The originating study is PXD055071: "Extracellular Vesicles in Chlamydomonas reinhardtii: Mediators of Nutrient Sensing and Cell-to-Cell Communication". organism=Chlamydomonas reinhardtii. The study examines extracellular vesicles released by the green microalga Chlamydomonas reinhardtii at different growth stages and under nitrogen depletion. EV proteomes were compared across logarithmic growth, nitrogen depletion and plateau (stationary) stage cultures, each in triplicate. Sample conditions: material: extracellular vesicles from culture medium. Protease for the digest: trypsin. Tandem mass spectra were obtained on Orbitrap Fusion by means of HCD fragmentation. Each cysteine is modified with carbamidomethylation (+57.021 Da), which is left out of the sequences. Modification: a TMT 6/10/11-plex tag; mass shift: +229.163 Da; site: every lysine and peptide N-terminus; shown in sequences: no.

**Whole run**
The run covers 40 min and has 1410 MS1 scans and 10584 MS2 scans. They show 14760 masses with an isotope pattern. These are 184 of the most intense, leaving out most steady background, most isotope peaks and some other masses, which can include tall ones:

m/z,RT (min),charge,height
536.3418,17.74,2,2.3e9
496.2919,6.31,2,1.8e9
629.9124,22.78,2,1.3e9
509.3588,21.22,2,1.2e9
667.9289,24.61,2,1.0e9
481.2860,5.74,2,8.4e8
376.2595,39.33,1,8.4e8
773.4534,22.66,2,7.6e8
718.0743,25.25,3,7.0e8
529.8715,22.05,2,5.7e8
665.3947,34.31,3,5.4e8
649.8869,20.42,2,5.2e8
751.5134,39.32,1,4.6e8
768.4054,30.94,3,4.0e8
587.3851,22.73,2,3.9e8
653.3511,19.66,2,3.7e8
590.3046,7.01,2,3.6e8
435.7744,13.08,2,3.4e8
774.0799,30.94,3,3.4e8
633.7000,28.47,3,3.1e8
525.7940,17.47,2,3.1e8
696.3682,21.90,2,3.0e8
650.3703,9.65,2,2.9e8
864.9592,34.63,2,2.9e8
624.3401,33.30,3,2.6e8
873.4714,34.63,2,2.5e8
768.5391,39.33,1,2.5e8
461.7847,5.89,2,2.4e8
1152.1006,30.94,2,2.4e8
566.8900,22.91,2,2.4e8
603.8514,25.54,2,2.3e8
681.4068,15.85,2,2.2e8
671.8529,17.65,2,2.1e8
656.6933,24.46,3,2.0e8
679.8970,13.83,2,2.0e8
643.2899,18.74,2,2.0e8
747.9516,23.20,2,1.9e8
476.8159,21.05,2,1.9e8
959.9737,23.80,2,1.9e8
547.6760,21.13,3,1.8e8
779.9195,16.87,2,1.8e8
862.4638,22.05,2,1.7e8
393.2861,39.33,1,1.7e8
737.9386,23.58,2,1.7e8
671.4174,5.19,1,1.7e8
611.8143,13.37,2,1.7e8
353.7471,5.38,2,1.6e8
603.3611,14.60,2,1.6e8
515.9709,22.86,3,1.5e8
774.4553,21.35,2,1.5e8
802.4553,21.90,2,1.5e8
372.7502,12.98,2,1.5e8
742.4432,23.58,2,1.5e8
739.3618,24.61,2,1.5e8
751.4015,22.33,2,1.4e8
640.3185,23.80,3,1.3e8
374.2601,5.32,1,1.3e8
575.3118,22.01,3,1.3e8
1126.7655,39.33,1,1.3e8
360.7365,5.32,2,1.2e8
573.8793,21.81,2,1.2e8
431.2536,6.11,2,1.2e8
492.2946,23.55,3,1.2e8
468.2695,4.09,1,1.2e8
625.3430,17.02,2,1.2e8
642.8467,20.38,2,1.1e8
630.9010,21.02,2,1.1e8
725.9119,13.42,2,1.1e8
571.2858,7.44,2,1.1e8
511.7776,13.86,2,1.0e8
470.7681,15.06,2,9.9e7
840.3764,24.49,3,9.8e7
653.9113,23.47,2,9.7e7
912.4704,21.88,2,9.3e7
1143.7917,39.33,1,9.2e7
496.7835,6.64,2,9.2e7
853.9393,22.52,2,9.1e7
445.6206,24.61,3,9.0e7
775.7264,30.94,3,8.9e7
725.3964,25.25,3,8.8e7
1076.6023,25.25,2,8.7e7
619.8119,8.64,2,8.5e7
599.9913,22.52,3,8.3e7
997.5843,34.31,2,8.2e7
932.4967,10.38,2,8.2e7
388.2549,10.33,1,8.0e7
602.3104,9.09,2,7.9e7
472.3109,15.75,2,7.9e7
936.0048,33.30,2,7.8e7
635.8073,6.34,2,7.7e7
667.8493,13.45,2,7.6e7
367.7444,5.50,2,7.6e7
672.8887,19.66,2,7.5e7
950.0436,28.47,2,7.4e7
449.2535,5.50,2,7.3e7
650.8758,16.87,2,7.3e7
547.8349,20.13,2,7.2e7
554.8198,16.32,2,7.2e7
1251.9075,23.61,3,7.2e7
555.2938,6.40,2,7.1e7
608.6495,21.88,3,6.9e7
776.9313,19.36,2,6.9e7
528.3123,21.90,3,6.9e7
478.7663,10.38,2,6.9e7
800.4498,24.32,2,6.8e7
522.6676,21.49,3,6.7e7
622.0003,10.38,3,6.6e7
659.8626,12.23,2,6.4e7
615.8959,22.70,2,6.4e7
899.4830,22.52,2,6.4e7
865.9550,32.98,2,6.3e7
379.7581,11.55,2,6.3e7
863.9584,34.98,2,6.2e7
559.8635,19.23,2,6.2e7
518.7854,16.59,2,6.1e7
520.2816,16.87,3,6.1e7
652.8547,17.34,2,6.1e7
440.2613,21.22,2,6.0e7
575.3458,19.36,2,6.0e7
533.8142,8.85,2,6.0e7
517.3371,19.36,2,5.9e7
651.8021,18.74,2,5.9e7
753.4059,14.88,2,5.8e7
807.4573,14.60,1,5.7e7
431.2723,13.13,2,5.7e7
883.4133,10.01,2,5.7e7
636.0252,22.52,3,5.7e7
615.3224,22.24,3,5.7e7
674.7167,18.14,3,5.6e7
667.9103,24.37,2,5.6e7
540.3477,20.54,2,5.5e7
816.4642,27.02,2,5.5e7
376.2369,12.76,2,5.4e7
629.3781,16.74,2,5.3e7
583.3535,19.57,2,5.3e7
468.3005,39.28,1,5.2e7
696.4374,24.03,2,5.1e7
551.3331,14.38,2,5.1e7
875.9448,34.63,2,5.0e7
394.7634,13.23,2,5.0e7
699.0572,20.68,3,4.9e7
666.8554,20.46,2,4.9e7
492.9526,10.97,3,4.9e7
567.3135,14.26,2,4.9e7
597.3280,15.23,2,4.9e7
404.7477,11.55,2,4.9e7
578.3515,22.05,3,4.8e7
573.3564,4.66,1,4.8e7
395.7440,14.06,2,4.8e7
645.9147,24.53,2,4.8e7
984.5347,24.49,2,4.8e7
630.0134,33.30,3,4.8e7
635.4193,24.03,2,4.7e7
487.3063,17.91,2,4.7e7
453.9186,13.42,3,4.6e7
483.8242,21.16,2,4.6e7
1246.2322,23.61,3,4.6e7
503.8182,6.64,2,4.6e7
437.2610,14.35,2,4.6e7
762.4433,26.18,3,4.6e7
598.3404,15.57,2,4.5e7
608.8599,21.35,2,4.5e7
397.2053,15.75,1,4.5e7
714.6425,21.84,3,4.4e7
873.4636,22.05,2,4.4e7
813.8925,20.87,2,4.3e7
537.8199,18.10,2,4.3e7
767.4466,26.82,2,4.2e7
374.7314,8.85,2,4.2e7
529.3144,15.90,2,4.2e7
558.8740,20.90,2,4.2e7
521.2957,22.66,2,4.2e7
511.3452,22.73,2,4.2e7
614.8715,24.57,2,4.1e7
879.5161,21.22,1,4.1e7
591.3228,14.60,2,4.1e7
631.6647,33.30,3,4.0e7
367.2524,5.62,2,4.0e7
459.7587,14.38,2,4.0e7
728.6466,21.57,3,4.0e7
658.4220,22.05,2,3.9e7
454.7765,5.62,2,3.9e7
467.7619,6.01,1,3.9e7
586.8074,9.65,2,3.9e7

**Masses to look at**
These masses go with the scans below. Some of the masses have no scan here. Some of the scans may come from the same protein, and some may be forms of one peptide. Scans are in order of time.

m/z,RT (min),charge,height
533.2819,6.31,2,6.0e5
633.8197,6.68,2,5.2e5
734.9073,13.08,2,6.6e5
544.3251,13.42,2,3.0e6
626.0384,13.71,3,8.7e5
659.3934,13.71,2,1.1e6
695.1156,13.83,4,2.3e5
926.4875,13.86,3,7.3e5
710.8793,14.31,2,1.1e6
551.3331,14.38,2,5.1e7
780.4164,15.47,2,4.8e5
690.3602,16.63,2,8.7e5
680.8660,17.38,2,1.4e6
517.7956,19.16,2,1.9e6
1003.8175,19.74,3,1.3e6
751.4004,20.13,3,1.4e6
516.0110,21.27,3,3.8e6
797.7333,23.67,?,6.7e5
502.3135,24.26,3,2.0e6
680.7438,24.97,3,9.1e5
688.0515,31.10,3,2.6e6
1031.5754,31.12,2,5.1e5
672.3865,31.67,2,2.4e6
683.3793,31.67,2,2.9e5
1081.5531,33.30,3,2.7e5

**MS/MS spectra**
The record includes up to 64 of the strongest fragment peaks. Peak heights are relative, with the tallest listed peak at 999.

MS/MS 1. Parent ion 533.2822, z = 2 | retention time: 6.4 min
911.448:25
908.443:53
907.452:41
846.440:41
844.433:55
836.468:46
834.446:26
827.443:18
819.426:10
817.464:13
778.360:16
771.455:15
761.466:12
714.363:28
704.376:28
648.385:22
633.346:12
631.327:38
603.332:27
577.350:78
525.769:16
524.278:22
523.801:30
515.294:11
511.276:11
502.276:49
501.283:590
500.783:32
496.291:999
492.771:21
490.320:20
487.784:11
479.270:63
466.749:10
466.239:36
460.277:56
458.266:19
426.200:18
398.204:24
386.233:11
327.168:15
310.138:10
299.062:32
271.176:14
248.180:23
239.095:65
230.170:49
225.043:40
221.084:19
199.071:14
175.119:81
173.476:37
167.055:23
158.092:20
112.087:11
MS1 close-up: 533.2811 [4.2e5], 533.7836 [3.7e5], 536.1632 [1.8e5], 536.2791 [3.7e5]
Annotation: 112.09 (imm(R-NH3)), 158.09 (y1-NH3), 175.12 (y1), 230.17 (tag ion), 271.18 (y2-NH3), 501.28 (precursor-CH4SO²⁺), 502.28 (b3), 524.28 (precursor-H2O²⁺), 603.33 (a4), 631.33 (b4), 714.36 (b5-CH4SO), 778.36 (b5), 827.44 (b6-CH4SO)
First choice: TGNEM[Oxidation]LR (90%)

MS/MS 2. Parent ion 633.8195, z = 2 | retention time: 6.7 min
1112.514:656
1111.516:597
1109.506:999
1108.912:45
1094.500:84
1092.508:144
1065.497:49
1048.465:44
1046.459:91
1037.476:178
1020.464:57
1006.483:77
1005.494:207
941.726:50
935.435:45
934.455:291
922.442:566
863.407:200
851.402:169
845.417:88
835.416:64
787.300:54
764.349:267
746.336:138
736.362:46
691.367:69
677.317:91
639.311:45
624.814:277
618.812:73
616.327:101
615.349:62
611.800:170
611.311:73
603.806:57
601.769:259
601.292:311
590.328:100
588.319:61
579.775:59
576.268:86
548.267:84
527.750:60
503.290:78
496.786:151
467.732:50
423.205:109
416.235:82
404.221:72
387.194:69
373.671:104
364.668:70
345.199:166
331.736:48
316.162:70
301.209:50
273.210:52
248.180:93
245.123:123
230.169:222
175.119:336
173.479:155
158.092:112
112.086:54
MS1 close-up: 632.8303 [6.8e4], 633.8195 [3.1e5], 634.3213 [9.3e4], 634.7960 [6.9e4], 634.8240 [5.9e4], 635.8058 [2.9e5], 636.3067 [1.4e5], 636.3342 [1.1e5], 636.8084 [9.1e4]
Annotation: 112.09 (imm(R-NH3)), 158.09 (y1-NH3), 175.12 (y1), 230.17 (tag ion), 245.12 (y2-NH3), 316.16 (y3-NH3), 345.20 (b1), 387.19 (y4-NH3), 404.22 (y4), 416.24 (b2), 503.29 (y5), 548.27 (a3), 576.27 (b3), 590.33 (y6), 624.81 (precursor-H2O²⁺), 677.32 (b4), 691.37 (y7), 746.34 (b5-H2O), 764.35 (b5), 835.42 (a6), 845.42 (b6-H2O), 851.40 (y8), 863.41 (b6), 922.44 (y9), 934.46 (b7), 1005.49 (b8), 1092.51 (b9)
First choice: DACTSVAASR (99%)

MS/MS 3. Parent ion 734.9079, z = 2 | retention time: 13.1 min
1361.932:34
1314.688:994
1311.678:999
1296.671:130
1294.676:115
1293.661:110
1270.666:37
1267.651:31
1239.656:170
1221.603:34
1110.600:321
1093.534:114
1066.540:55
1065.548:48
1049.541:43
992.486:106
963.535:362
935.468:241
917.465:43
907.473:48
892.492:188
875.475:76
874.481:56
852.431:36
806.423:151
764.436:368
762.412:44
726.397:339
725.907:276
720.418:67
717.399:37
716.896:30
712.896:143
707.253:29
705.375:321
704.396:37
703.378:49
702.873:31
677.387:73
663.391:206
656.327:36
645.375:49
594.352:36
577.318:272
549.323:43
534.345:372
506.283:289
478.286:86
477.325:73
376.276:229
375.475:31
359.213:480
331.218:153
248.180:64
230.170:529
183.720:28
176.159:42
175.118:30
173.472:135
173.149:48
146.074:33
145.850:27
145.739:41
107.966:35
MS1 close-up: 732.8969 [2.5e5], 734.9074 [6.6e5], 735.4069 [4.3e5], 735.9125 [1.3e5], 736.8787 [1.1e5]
Annotation: 230.17 (tag ion), 331.22 (a1), 359.21 (b1), 376.28 (y1), 477.33 (y2), 478.29 (a2), 506.28 (b2), 534.35 (y3), 549.32 (a3), 577.32 (b3), 645.38 (y4-H2O), 663.39 (y4), 677.39 (a4), 705.38 (b4), 725.91 (precursor-H2O²⁺), 726.40 (precursor-NH3²⁺), 764.44 (y5), 806.42 (b5), 874.48 (y6-H2O), 875.48 (y6-NH3), 892.49 (y6), 907.47 (a6), 917.47 (b6-H2O), 935.47 (b6), 963.54 (y7), 992.49 (b7), 1065.55 (a8), 1093.53 (b8), 1110.60 (y8)
First choice: EFAQTEGTK (99%)

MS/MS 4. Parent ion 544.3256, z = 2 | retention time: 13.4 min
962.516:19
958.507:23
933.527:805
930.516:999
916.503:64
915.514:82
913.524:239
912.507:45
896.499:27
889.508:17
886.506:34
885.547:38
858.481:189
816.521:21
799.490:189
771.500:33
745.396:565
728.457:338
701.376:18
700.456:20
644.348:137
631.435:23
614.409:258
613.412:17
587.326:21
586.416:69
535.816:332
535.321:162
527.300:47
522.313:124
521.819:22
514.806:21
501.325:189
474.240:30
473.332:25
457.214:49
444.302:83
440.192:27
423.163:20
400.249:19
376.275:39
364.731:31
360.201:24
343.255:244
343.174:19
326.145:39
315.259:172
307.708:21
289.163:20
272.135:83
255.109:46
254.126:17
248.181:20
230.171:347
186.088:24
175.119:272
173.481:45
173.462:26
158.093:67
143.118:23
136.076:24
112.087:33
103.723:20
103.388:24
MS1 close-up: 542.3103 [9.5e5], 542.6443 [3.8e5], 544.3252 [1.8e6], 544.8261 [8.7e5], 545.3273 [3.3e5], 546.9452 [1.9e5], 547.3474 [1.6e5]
Annotation: 112.09 (imm(R-NH3)), 158.09 (y1-NH3), 175.12 (y1), 186.09 (internal NA), 230.17 (tag ion), 272.14 (y2-NH3), 289.16 (y2), 315.26 (a1), 343.17 (y3-NH3), 343.26 (b1), 360.20 (y3), 444.30 (b2), 457.21 (y4-NH3), 473.33 (a3), 474.24 (y4), 501.33 (b3), 535.32 (precursor-H2O²⁺), 535.82 (precursor-NH3²⁺), 586.42 (a4), 587.33 (y5), 614.41 (b4), 644.35 (y6), 700.46 (a5), 728.46 (b5), 745.40 (y7), 799.49 (b6), 896.50 (b7-NH3), 913.52 (b7)
First choice: ITGLNANR (99%)

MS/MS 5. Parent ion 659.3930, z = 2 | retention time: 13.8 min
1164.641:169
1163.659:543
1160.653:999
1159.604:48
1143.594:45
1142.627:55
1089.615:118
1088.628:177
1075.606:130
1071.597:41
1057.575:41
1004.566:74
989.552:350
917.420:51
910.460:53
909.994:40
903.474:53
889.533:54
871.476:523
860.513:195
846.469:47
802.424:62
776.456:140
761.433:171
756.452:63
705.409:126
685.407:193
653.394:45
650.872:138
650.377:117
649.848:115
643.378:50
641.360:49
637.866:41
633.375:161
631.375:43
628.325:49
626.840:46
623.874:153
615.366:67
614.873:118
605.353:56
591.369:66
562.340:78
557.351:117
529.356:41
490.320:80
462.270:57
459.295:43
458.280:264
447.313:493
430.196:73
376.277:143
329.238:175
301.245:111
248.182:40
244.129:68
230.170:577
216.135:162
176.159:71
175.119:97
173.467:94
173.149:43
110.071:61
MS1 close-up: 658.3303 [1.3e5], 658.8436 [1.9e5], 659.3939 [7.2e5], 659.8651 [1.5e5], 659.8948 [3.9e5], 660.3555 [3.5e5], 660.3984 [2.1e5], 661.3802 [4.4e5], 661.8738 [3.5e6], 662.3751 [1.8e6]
Annotation: 230.17 (tag ion), 301.25 (a1), 329.24 (b1), 447.31 (y2), 458.28 (b2), 529.36 (a3), 557.35 (b3), 562.34 (y3), 614.87 (b7²⁺), 615.37 (y4-H2O), 633.38 (y4), 650.38 (precursor-H2O²⁺), 650.87 (precursor-NH3²⁺), 685.41 (b4), 756.45 (b5), 761.43 (y5), 860.51 (y6), 871.48 (b6), 989.55 (y7)
First choice: VEVQADKA (99%)

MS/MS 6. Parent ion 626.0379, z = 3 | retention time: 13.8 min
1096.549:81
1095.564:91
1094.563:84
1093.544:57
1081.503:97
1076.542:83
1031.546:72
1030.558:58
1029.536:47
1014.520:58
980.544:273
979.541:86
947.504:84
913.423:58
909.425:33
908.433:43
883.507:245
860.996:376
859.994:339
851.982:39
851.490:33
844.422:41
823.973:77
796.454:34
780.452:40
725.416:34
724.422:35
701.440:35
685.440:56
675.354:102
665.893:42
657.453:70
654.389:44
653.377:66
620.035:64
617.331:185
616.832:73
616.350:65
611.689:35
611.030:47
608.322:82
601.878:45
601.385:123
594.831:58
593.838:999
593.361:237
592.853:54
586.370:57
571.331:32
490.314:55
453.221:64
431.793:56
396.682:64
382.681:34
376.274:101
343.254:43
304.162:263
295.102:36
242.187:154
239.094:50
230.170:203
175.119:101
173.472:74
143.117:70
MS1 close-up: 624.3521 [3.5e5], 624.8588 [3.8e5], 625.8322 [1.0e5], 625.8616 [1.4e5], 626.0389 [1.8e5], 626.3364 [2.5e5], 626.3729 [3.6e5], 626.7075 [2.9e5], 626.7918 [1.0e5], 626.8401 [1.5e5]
Annotation: 230.17 (tag ion), 376.27 (y1), 431.79 (y3²⁺), 601.39 (y6²⁺), 620.04 (precursor-H2O³⁺), 665.89 (y7²⁺), 675.35 (b4), 780.45 (y9²⁺), 1014.52 (b7)
First choice: STQEPLEEKK (90%)

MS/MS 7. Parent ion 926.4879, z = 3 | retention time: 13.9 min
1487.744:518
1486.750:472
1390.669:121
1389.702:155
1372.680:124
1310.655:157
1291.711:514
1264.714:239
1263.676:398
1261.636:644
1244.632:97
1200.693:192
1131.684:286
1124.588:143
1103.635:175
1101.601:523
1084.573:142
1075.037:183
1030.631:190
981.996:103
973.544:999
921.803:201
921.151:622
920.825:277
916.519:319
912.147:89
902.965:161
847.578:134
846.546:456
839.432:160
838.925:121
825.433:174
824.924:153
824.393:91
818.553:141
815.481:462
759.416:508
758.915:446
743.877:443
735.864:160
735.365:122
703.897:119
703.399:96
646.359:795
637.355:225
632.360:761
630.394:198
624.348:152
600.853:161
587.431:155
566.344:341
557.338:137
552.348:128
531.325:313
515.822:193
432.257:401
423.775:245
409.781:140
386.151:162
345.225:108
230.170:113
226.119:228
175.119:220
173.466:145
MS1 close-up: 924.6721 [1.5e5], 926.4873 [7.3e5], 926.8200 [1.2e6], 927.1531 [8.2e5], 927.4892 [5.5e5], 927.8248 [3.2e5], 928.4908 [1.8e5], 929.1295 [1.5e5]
Annotation: 175.12 (y1), 226.12 (internal PQ), 230.17 (tag ion), 345.23 (y3), 386.15 (internal CPQ), 423.78 (b4²⁺), 432.26 (y4), 515.82 (b6²⁺), 531.33 (y5), 557.34 (b7-H2O²⁺), 566.34 (b7²⁺), 587.43 (b1), 630.39 (y6), 637.36 (b8-H2O²⁺), 646.36 (b8²⁺), 735.37 (y14-NH3²⁺), 735.86 (y14-NH3²⁺ iso1), 743.88 (y14²⁺), 758.92 (b10²⁺), 759.42 (b10²⁺ iso1), 815.48 (y8), 818.55 (a4), 838.93 (b11²⁺), 839.43 (b11²⁺ iso1), 846.55 (b4), 902.97 (b12²⁺), 916.52 (y9), 973.54 (y10), 982.00 (b14²⁺), 1030.63 (b6), 1084.57 (y11-NH3), 1101.60 (y11), 1131.68 (b7), 1261.64 (y12), 1291.71 (b8), 1372.68 (y13-NH3), 1389.70 (y13), 1486.75 (y14), 1487.74 (y14 iso1)
First choice: KGTTPSTCPQCQGTGQVVSAVR (99%)

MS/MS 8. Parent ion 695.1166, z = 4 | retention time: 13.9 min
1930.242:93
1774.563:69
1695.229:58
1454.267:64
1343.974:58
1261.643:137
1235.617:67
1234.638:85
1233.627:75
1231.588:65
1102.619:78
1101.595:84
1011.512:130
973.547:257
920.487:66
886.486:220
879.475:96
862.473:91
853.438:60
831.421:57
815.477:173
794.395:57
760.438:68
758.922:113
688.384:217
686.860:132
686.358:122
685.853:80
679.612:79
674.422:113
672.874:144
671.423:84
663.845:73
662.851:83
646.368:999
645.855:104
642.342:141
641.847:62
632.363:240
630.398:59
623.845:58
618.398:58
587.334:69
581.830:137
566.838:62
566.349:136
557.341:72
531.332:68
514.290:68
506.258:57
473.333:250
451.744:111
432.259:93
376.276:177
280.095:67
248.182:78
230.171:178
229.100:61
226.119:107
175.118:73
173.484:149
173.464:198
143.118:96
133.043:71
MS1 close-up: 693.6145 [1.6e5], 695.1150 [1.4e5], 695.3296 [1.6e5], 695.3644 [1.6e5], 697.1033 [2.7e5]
The same neutral mass as scan 7, at another charge and at about the same time. Shared peaks include scan 7's y1, y4, y5, y6, y8, y10, y11 and y12.
Annotation: 133.04 (imm(C(cam))), 175.12 (y1), 230.17 (tag ion), 432.26 (y4), 514.29 (y5-NH3), 531.33 (y5), 557.34 (b7-H2O²⁺), 566.35 (b7²⁺), 630.40 (y6), 646.37 (b8²⁺), 686.36 (y13-H2O²⁺), 686.86 (y13-H2O²⁺ iso1), 758.92 (b10²⁺), 815.48 (y8), 973.55 (y10), 1101.60 (y11), 1261.64 (y12)
First choice: KGTTPSTCPQCQGTGQVVSAVR (90%)

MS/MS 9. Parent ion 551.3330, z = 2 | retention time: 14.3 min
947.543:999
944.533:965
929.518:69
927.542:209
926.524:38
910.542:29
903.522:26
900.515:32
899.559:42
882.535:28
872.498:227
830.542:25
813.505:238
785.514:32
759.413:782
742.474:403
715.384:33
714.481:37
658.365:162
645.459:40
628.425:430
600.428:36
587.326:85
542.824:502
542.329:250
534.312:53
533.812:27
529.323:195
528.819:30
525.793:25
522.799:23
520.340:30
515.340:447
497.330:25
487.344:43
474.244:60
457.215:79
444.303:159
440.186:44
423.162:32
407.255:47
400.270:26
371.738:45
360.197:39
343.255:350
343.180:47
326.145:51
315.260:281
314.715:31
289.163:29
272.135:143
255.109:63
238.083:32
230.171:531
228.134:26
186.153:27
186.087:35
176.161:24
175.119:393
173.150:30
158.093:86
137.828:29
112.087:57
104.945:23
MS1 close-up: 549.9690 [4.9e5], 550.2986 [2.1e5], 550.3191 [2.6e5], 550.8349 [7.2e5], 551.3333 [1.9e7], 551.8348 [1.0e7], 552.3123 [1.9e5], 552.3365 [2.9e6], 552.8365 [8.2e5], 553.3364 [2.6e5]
Annotation: 112.09 (imm(R-NH3)), 158.09 (y1-NH3), 175.12 (y1), 186.09 (internal NA), 228.13 (internal LN), 230.17 (tag ion), 272.14 (y2-NH3), 289.16 (y2), 315.26 (a1), 343.26 (b1), 360.20 (y3), 444.30 (b2), 457.22 (y4-NH3), 474.24 (y4), 487.34 (a3), 497.33 (b3-H2O), 515.34 (b3), 542.33 (precursor-H2O²⁺), 542.82 (precursor-NH3²⁺), 587.33 (y5), 600.43 (a4), 628.43 (b4), 658.37 (y6), 742.47 (b5), 759.41 (y7), 785.51 (a6), 813.51 (b6), 899.56 (a7), 927.54 (b7)
First choice: ITALNANR (99%)

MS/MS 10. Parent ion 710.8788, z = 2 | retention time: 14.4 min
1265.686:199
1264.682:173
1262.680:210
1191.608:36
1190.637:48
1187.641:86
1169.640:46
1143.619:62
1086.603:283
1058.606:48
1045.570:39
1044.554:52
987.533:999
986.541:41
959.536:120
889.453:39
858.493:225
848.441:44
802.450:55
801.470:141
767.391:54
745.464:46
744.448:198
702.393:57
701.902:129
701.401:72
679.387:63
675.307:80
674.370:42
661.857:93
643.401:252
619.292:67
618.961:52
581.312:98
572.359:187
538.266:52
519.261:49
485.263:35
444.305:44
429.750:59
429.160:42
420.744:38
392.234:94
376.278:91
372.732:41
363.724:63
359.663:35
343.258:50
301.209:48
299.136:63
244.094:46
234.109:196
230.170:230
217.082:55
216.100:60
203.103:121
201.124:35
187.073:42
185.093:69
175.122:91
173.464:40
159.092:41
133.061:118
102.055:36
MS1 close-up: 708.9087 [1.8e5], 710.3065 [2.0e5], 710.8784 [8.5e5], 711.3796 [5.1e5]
Annotation: 102.06 (imm(E)), 133.06 (y1), 185.09 (internal TT-H2O), 187.07 (internal GE), 201.12 (internal VT), 203.10 (internal TT), 216.10 (y2-H2O), 217.08 (y2-NH3), 230.17 (tag ion), 234.11 (y2), 244.09 (internal GGE), 343.26 (b1), 444.31 (b2), 572.36 (b4), 643.40 (b5), 744.45 (b6), 801.47 (b7), 858.49 (b8), 959.54 (a9), 987.53 (b9), 1058.61 (a10), 1086.60 (b10), 1169.64 (b11-H2O), 1187.64 (b11)
First choice: LTGAATGGEVTTN (99%)

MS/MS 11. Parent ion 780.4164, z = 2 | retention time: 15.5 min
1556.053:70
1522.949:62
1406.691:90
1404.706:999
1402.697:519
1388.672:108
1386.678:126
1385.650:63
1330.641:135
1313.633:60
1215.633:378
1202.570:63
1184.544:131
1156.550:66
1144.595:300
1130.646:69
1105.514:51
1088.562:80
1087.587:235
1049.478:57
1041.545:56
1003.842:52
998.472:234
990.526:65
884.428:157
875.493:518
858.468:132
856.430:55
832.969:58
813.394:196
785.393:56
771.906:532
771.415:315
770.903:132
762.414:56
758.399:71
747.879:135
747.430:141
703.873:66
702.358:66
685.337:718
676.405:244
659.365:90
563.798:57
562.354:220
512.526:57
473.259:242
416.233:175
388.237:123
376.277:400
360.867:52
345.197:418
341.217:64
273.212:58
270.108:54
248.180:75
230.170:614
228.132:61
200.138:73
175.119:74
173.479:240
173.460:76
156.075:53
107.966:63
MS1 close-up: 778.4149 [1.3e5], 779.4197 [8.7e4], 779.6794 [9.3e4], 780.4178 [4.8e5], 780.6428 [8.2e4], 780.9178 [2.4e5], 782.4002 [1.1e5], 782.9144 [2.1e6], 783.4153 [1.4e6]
Annotation: 230.17 (tag ion), 270.11 (internal GPD), 345.20 (b1), 376.28 (y1), 388.24 (a2), 416.23 (b2), 473.26 (b3), 562.35 (y2), 563.80 (y8-H2O²⁺), 659.37 (y3-NH3), 676.41 (y3), 685.34 (b5), 747.43 (y4), 771.42 (precursor-H2O²⁺), 771.91 (precursor-NH3²⁺), 813.39 (b6), 858.47 (y5-NH3), 875.49 (y5), 884.43 (b7), 990.53 (y6), 998.47 (b8), 1087.59 (y7), 1144.60 (y8), 1184.54 (b9), 1215.63 (y9)
First choice: DAGPDQANWK (99%)

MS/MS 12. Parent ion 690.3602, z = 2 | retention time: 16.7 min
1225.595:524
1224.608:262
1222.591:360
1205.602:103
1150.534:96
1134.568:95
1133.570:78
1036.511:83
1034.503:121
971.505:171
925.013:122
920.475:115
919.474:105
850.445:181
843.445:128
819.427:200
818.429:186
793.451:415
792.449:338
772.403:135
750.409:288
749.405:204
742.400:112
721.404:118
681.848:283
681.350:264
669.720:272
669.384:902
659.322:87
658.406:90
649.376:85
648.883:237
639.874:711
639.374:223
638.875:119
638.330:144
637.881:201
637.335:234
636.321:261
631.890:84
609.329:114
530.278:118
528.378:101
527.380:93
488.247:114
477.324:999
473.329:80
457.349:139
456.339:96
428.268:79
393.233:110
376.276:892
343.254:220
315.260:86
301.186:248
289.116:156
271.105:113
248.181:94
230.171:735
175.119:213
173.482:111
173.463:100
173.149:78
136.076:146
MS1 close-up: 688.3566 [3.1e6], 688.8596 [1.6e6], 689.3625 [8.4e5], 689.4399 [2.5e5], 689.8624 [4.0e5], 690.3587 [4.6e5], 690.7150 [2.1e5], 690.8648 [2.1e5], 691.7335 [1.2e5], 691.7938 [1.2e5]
Annotation: 136.08 (imm(Y)), 175.12 (y1), 230.17 (tag ion), 530.28 (b3), 659.32 (b4), 681.35 (precursor-H2O²⁺), 681.85 (precursor-NH3²⁺), 721.40 (y6), 772.40 (b5), 843.45 (b6), 850.45 (y7), 971.51 (b7), 1036.51 (y9), 1134.57 (b8), 1205.60 (b9)
First choice: NADELAQYAR (99%)

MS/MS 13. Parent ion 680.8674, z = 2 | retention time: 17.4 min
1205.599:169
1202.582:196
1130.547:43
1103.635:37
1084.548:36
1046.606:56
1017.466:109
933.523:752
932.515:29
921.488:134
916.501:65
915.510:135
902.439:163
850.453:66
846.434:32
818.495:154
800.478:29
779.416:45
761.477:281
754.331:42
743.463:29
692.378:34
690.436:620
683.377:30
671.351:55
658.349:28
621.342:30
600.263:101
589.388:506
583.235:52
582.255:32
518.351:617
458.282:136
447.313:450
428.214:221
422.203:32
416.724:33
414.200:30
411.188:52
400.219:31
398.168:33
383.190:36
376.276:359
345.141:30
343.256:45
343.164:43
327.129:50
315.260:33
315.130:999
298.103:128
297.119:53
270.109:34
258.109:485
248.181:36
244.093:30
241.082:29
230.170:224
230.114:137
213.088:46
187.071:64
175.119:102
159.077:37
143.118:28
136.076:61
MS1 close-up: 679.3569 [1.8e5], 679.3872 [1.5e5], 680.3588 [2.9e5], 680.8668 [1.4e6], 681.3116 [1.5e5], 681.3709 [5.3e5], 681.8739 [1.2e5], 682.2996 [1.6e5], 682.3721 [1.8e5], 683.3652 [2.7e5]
Annotation: 136.08 (imm(Y)), 175.12 (y1), 230.17 (tag ion), 315.26 (a1), 343.26 (b1), 422.20 (y3-NH3), 458.28 (b2), 621.34 (b3), 671.35 (precursor-H2O²⁺), 692.38 (b4), 779.42 (b5), 850.45 (b6), 902.44 (y8), 921.49 (b7), 1017.47 (y9), 1084.55 (b8)
First choice: LDYASAAYTR selected as M+1 (90%)

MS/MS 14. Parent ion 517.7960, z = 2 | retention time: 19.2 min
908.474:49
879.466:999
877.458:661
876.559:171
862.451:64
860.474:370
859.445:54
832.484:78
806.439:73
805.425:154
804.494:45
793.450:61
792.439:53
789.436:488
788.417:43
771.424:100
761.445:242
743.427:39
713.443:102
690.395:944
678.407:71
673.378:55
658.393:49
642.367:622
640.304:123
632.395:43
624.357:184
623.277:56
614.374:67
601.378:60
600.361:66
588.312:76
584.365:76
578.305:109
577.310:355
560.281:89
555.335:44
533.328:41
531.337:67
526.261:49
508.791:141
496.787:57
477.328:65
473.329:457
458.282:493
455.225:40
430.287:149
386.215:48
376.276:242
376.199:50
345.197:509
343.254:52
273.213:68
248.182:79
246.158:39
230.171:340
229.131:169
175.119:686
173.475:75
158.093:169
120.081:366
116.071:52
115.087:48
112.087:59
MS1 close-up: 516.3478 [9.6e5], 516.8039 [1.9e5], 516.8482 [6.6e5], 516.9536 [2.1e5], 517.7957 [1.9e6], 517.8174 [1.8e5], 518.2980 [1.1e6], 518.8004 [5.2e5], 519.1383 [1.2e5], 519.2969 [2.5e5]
Annotation: 112.09 (imm(R-NH3)), 120.08 (imm(F)), 158.09 (y1-NH3), 175.12 (y1), 229.13 (y2-NH3), 230.17 (tag ion), 246.16 (y2), 345.20 (b1), 376.20 (y3-NH3), 430.29 (a2), 458.28 (b2), 508.79 (precursor-H2O²⁺), 555.34 (b3), 560.28 (y5-NH3), 577.31 (y5), 614.37 (a4), 624.36 (b4-H2O), 642.37 (b4), 690.40 (y6), 761.45 (a5), 771.42 (b5-H2O), 789.44 (b5), 832.48 (a6), 860.47 (b6)
First choice: DLPSFAR (99%)

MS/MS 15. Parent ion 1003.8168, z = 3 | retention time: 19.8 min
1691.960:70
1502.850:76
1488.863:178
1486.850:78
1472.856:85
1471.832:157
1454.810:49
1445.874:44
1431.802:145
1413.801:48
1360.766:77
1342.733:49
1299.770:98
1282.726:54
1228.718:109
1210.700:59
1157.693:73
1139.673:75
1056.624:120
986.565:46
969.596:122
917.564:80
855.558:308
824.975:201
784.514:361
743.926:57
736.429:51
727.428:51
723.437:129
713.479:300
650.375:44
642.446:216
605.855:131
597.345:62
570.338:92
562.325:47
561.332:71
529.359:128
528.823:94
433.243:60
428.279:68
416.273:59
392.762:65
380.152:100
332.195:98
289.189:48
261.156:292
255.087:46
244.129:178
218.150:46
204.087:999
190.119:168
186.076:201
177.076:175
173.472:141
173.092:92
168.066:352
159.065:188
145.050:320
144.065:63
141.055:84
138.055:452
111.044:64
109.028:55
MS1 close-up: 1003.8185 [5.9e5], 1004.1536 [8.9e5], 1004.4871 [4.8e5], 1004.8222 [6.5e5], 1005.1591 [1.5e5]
Annotation: none made
First choice: no confident match

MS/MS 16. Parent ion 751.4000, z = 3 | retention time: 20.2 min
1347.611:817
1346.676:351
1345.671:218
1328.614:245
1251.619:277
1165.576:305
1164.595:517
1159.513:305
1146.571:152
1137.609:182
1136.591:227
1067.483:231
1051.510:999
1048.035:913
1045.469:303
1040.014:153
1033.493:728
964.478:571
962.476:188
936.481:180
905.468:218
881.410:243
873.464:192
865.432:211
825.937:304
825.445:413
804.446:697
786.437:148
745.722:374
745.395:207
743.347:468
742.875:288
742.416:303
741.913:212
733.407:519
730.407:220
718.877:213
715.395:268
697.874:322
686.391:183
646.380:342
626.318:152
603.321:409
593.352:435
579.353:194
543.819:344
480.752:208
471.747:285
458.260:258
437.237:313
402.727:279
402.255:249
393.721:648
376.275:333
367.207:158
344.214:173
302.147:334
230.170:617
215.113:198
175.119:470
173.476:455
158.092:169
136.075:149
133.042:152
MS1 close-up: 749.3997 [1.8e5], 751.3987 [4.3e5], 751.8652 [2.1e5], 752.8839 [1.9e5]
Annotation: 136.08 (imm(Y)), 158.09 (y1-NH3), 175.12 (y1), 230.17 (tag ion), 543.82 (b6²⁺), 593.35 (b7²⁺), 603.32 (y5), 686.39 (b8²⁺), 745.40 (precursor-H2O³⁺), 745.72 (precursor-NH3³⁺), 825.45 (b10²⁺), 881.41 (y7), 962.48 (y14²⁺), 1067.48 (y8)
First choice: VDKNGNVWYDVNNTR (90%)

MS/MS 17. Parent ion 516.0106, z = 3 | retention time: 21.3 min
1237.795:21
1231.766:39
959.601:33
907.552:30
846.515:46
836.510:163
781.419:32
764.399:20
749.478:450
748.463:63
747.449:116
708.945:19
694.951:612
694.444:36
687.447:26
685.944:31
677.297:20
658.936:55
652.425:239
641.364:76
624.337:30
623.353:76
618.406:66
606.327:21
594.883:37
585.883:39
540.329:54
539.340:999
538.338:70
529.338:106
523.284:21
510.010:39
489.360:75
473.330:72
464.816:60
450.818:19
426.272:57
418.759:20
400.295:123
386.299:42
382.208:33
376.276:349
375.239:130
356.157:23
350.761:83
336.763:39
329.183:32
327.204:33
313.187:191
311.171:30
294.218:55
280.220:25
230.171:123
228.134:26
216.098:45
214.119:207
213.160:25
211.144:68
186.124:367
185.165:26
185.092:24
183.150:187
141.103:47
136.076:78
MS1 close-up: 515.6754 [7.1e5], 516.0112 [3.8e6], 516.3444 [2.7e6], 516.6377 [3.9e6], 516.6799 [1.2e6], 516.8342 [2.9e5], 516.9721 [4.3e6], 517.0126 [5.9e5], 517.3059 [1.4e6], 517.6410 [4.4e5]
Annotation: 230.17 (tag ion), 294.22 (b1²⁺), 350.76 (b2²⁺), 376.28 (y1), 400.30 (b3²⁺), 464.82 (b4²⁺), 489.36 (y2), 510.01 (precursor-H2O³⁺), 529.34 (b5²⁺), 585.88 (b6²⁺), 618.41 (y3), 747.45 (y4), 846.52 (y5), 959.60 (y6)
First choice: KLVEELK (99%)

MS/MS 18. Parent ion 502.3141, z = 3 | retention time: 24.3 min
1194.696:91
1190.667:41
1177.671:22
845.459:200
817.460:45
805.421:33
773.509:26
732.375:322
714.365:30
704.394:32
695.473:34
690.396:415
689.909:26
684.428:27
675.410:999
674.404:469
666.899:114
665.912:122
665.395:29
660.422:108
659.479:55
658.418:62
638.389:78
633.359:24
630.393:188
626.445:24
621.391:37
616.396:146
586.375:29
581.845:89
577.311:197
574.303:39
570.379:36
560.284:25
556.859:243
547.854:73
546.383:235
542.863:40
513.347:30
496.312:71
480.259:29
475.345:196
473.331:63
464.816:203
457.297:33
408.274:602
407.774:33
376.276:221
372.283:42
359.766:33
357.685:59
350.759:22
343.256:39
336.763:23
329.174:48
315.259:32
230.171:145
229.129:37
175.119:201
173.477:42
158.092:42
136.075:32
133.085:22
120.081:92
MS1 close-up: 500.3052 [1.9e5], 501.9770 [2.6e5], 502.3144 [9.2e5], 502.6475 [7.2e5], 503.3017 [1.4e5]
Compared with scan 14, the neutral mass is about 470.34 Da heavier. Shared peaks include that scan's y1, y5 and y6.
Annotation: 120.08 (imm(F)), 158.09 (y1-NH3), 175.12 (y1), 229.13 (y2-NH3), 230.17 (tag ion), 315.26 (a1), 343.26 (b1), 350.76 (b2²⁺), 408.27 (b3²⁺), 464.82 (b4²⁺), 480.26 (y4), 496.31 (precursor-H2O³⁺), 513.35 (b5²⁺), 547.85 (b6-H2O²⁺), 556.86 (b6²⁺), 560.28 (y5-NH3), 577.31 (y5), 581.85 (y8²⁺), 586.38 (internal KDL), 621.39 (b7-H2O²⁺), 630.39 (b7²⁺), 665.91 (b8²⁺), 690.40 (y6), 805.42 (y7)
First choice: LKDLPSFAR (99%)

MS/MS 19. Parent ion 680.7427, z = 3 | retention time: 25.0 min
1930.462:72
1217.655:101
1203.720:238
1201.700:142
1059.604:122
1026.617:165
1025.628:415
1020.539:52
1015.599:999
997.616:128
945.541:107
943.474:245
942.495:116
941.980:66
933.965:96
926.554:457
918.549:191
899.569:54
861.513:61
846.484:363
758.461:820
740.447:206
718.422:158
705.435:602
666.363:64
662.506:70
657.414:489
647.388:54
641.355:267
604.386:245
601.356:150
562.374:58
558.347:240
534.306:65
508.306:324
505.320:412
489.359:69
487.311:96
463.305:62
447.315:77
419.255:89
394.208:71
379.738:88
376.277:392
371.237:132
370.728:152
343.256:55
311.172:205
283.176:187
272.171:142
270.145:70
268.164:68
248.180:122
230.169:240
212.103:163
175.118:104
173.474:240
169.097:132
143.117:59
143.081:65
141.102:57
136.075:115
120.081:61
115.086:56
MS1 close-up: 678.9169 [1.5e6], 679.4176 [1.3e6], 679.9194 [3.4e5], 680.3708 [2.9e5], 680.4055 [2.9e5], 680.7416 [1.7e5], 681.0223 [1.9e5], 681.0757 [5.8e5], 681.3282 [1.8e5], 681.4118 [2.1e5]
Annotation: 115.09 (internal AA-CO), 141.10 (internal PA-CO), 143.08 (internal AA), 169.10 (internal PA), 212.10 (internal PGG), 230.17 (tag ion), 268.16 (internal PAV), 270.15 (internal TPA), 311.17 (internal VPGG), 376.28 (y1), 487.31 (b3), 505.32 (y2), 508.31 (y8²⁺), 558.35 (b4), 604.39 (y3), 657.41 (b5), 705.44 (y4), 740.45 (b6-H2O), 758.46 (b6), 918.55 (y7), 926.55 (b8), 1015.60 (y8), 1025.63 (b9)
First choice: VSAAVTPAVPGGVTVEK (99%)

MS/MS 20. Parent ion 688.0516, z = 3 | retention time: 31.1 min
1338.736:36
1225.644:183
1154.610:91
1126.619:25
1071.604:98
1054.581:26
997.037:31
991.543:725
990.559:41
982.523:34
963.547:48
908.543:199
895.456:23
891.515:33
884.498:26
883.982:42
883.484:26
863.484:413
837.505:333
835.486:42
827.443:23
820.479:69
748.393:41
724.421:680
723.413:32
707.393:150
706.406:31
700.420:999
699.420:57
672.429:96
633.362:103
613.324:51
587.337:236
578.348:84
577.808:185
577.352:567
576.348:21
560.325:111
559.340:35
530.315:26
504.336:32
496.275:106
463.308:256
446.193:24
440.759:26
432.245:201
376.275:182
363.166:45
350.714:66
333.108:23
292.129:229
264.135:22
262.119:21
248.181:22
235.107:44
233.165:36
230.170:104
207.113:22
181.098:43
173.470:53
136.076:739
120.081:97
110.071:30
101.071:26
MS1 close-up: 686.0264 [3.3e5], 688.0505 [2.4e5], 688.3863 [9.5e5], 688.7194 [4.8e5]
Annotation: 101.07 (imm(Q)), 120.08 (imm(F)), 136.08 (imm(Y)), 207.11 (internal YA-CO), 230.17 (tag ion), 235.11 (internal YA), 262.12 (internal FN), 264.14 (internal YQ-CO), 292.13 (internal YQ), 363.17 (internal QYA), 376.28 (y1), 463.31 (y2), 530.32 (b4), 559.34 (y3-H2O), 560.33 (y3-NH3), 577.35 (y3), 587.34 (b5), 672.43 (a6), 700.42 (b6), 706.41 (y4-H2O), 707.39 (y4-NH3), 724.42 (y4), 820.48 (y5-NH3), 835.49 (a7), 837.51 (y5), 863.48 (b7), 891.52 (y6-NH3), 908.54 (y6), 963.55 (a8), 991.54 (b8), 1054.58 (y7-NH3), 1071.60 (y7), 1126.62 (a9), 1154.61 (b9), 1225.64 (b10), 1338.74 (b11)
First choice: VGGSGLYQYALFNSK (99%)

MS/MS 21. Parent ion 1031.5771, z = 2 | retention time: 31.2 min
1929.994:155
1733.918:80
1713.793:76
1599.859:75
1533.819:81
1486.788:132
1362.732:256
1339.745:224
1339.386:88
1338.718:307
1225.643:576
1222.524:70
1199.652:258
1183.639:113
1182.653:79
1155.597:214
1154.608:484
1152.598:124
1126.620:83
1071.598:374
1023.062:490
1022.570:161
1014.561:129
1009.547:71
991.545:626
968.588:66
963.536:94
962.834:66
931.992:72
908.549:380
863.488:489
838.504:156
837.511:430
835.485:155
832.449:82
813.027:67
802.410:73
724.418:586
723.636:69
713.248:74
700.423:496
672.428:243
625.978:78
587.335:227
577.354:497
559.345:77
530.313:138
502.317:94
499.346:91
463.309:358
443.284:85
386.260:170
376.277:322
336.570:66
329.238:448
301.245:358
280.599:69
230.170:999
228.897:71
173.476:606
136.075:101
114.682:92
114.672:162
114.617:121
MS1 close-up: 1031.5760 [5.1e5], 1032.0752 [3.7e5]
The same neutral mass as scan 20, at another charge and at about the same time. Shared peaks include that scan's b11, y1, y2, y3, y4, y5, y6 and y7.
Annotation: 136.08 (imm(Y)), 230.17 (tag ion), 301.25 (a1), 329.24 (b1), 376.28 (y1), 386.26 (b2), 443.28 (b3), 463.31 (y2), 502.32 (a4), 530.31 (b4), 559.35 (y3-H2O), 577.35 (y3), 587.34 (b5), 672.43 (a6), 700.42 (b6), 724.42 (y4), 835.49 (a7), 837.51 (y5), 863.49 (b7), 908.55 (y6), 991.55 (b8), 1022.57 (precursor-H2O²⁺), 1023.06 (precursor-NH3²⁺), 1071.60 (y7), 1126.62 (a9), 1154.61 (b9), 1182.65 (y8-NH3), 1199.65 (y8), 1225.64 (b10), 1338.72 (b11), 1362.73 (y9), 1599.86 (b13), 1733.92 (y14)
First choice: VGGSGLYQYALFNSK (99%)

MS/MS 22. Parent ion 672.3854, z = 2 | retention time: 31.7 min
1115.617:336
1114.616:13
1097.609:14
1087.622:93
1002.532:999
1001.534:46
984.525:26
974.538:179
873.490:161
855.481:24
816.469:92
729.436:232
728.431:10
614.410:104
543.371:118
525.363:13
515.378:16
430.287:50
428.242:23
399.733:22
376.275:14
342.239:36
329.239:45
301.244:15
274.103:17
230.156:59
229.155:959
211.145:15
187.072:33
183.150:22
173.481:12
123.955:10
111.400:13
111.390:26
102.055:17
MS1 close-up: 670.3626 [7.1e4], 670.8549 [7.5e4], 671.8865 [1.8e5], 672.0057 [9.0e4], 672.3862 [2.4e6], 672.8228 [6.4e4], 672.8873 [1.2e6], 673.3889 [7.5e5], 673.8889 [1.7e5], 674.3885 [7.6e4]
Annotation: 102.06 (imm(E)), 187.07 (internal AD), 211.15 (y2-H2O), 229.16 (y2), 230.16 (y2 iso1), 274.10 (internal ADS), 301.24 (a1), 329.24 (b1), 342.24 (y3), 430.29 (b2), 515.38 (a3), 525.36 (b3-H2O), 543.37 (b3), 614.41 (b4), 729.44 (b5), 816.47 (b6), 855.48 (b7-H2O), 873.49 (b7), 974.54 (a8), 984.53 (b8-H2O), 1002.53 (b8), 1087.62 (a9), 1097.61 (b9-H2O), 1115.62 (b9)
First choice: VTIADSGELPL (99%)

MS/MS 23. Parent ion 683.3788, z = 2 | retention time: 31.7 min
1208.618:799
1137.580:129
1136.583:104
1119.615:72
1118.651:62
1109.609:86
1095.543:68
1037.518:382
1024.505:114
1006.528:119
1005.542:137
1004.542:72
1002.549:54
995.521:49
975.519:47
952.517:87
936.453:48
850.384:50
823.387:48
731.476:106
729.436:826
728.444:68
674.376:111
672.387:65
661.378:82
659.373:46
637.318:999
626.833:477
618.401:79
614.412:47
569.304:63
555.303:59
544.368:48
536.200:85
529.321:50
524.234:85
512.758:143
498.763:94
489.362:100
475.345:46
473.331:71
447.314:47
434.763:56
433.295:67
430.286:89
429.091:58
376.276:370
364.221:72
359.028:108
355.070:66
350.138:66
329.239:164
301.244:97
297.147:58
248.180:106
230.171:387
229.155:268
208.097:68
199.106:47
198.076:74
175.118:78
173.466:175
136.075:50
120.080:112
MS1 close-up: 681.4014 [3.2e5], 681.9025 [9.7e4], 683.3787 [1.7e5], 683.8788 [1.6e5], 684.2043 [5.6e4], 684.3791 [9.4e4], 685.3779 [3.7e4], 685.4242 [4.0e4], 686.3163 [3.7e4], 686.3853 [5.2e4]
Against scan 22, the neutral mass is about 21.99 Da heavier. The peaks in common include that scan's b1, b2, b4, b5 and y2. Shifted by that mass: scan 22's b8 to 1024.51, b9 to 1137.58.
Annotation: 229.16 (y2), 230.17 (tag ion), 301.24 (a1), 329.24 (b1), 430.29 (b2), 614.41 (b4), 637.32 (y6), 674.38 (precursor-H2O²⁺), 729.44 (b5), 823.39 (y8), 936.45 (y9), 1024.51 (b8), 1037.52 (y10), 1109.61 (a9), 1137.58 (b9)
First choice: VTIADSGELPL + a sodium ion in place of a proton (+21.982 Da) (site open) (90%)

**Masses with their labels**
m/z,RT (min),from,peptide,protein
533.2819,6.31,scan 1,TGNEM[Oxidation]LR,Serine aminopeptidase S33 domain-containing protein (A8HQA9)
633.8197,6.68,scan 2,DACTSVAASR,Serine aminopeptidase S33 domain-containing protein (A8HQA9)
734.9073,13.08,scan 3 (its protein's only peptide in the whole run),EFAQTEGTK,Uncharacterized protein (A8ITN9) (rests on one peptide)
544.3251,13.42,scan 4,ITGLNANR,Pherophorin domain-containing protein (A0A2K3CP83)
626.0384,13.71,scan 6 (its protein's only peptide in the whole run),STQEPLEEKK,ABC transporter domain-containing protein (A0A2K3DIH7) (rests on one peptide)
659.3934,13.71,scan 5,VEVQADKA,Pherophorin domain-containing protein (A0A2K3DJV6)
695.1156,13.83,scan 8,KGTTPSTCPQCQGTGQVVSAVR,CDJ1
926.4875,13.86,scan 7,KGTTPSTCPQCQGTGQVVSAVR,CDJ1
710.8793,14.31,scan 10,LTGAATGGEVTTN,Uncharacterized protein (A8J7S1)
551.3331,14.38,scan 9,ITALNANR,Pherophorin domain-containing protein (A0A2K3DJV6)
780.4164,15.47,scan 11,DAGPDQANWK,Calpain catalytic domain-containing protein (A0A2K3CQR8)
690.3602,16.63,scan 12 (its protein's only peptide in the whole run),NADELAQYAR,fructose-bisphosphate aldolase (A8I9H5) (rests on one peptide)
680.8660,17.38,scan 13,LDYASAAYTR selected as M+1,Pherophorin domain-containing protein (A0A2K3CP83)
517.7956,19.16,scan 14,DLPSFAR,Calpain catalytic domain-containing protein (A0A2K3CQR8)
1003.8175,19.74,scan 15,unassigned,-
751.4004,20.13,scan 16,VDKNGNVWYDVNNTR,Uncharacterized protein (A8J7S1)
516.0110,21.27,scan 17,KLVEELK,CDJ1
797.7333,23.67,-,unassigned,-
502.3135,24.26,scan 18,LKDLPSFAR,Calpain catalytic domain-containing protein (A0A2K3CQR8)
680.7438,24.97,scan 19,VSAAVTPAVPGGVTVEK,Pherophorin domain-containing protein (A0A2K3CP83)
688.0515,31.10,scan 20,VGGSGLYQYALFNSK,Pherophorin domain-containing protein (A0A2K3DJV6)
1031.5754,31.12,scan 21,VGGSGLYQYALFNSK,Pherophorin domain-containing protein (A0A2K3DJV6)
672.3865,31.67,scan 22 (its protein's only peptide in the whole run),VTIADSGELPL,Peptidyl-prolyl cis-trans isomerase (A8J282) (rests on one peptide)
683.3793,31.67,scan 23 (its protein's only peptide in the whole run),VTIADSGELPL + a sodium ion in place of a proton (+21.982 Da) (site open),Peptidyl-prolyl cis-trans isomerase (A8J282) (rests on one peptide)
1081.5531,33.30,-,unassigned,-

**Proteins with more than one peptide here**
- Scans 1 and 2: 2 peptides of Serine aminopeptidase S33 domain-containing protein (CHLRE_01g028250v5, A8HQA9). These scans cover residues 231-237 and 261-270 of its 338 residues.
- Scans 4, 13 and 19: 3 peptides of Pherophorin domain-containing protein (CHLRE_17g705500v5, A0A2K3CP83). These scans cover residues 149-156, 756-765 and 807-823 of its 889 residues.
- Scans 5, 9, 20 and 21: 3 peptides of Pherophorin domain-containing protein (CHLRE_07g330750v5, A0A2K3DJV6). These scans cover residues 108-115, 147-154 and 182-196 of its 950 residues.
- Scans 7, 8 and 17: 2 peptides of Chloroplast DnaJ-like protein 1 (CDJ1, Q66YD3). These scans cover residues 210-231 and 399-405 of its 418 residues.
- Scans 10 and 16: 2 peptides of Uncharacterized protein (CHLRE_09g406600v5, A8J7S1). These scans cover residues 269-283 and 294-306 of its 354 residues.
- Scans 11, 14 and 18: 3 peptides of Calpain catalytic domain-containing protein (CHLRE_17g728300v5, A0A2K3CQR8). These scans cover residues 48-56 and 211-220 of its 951 residues.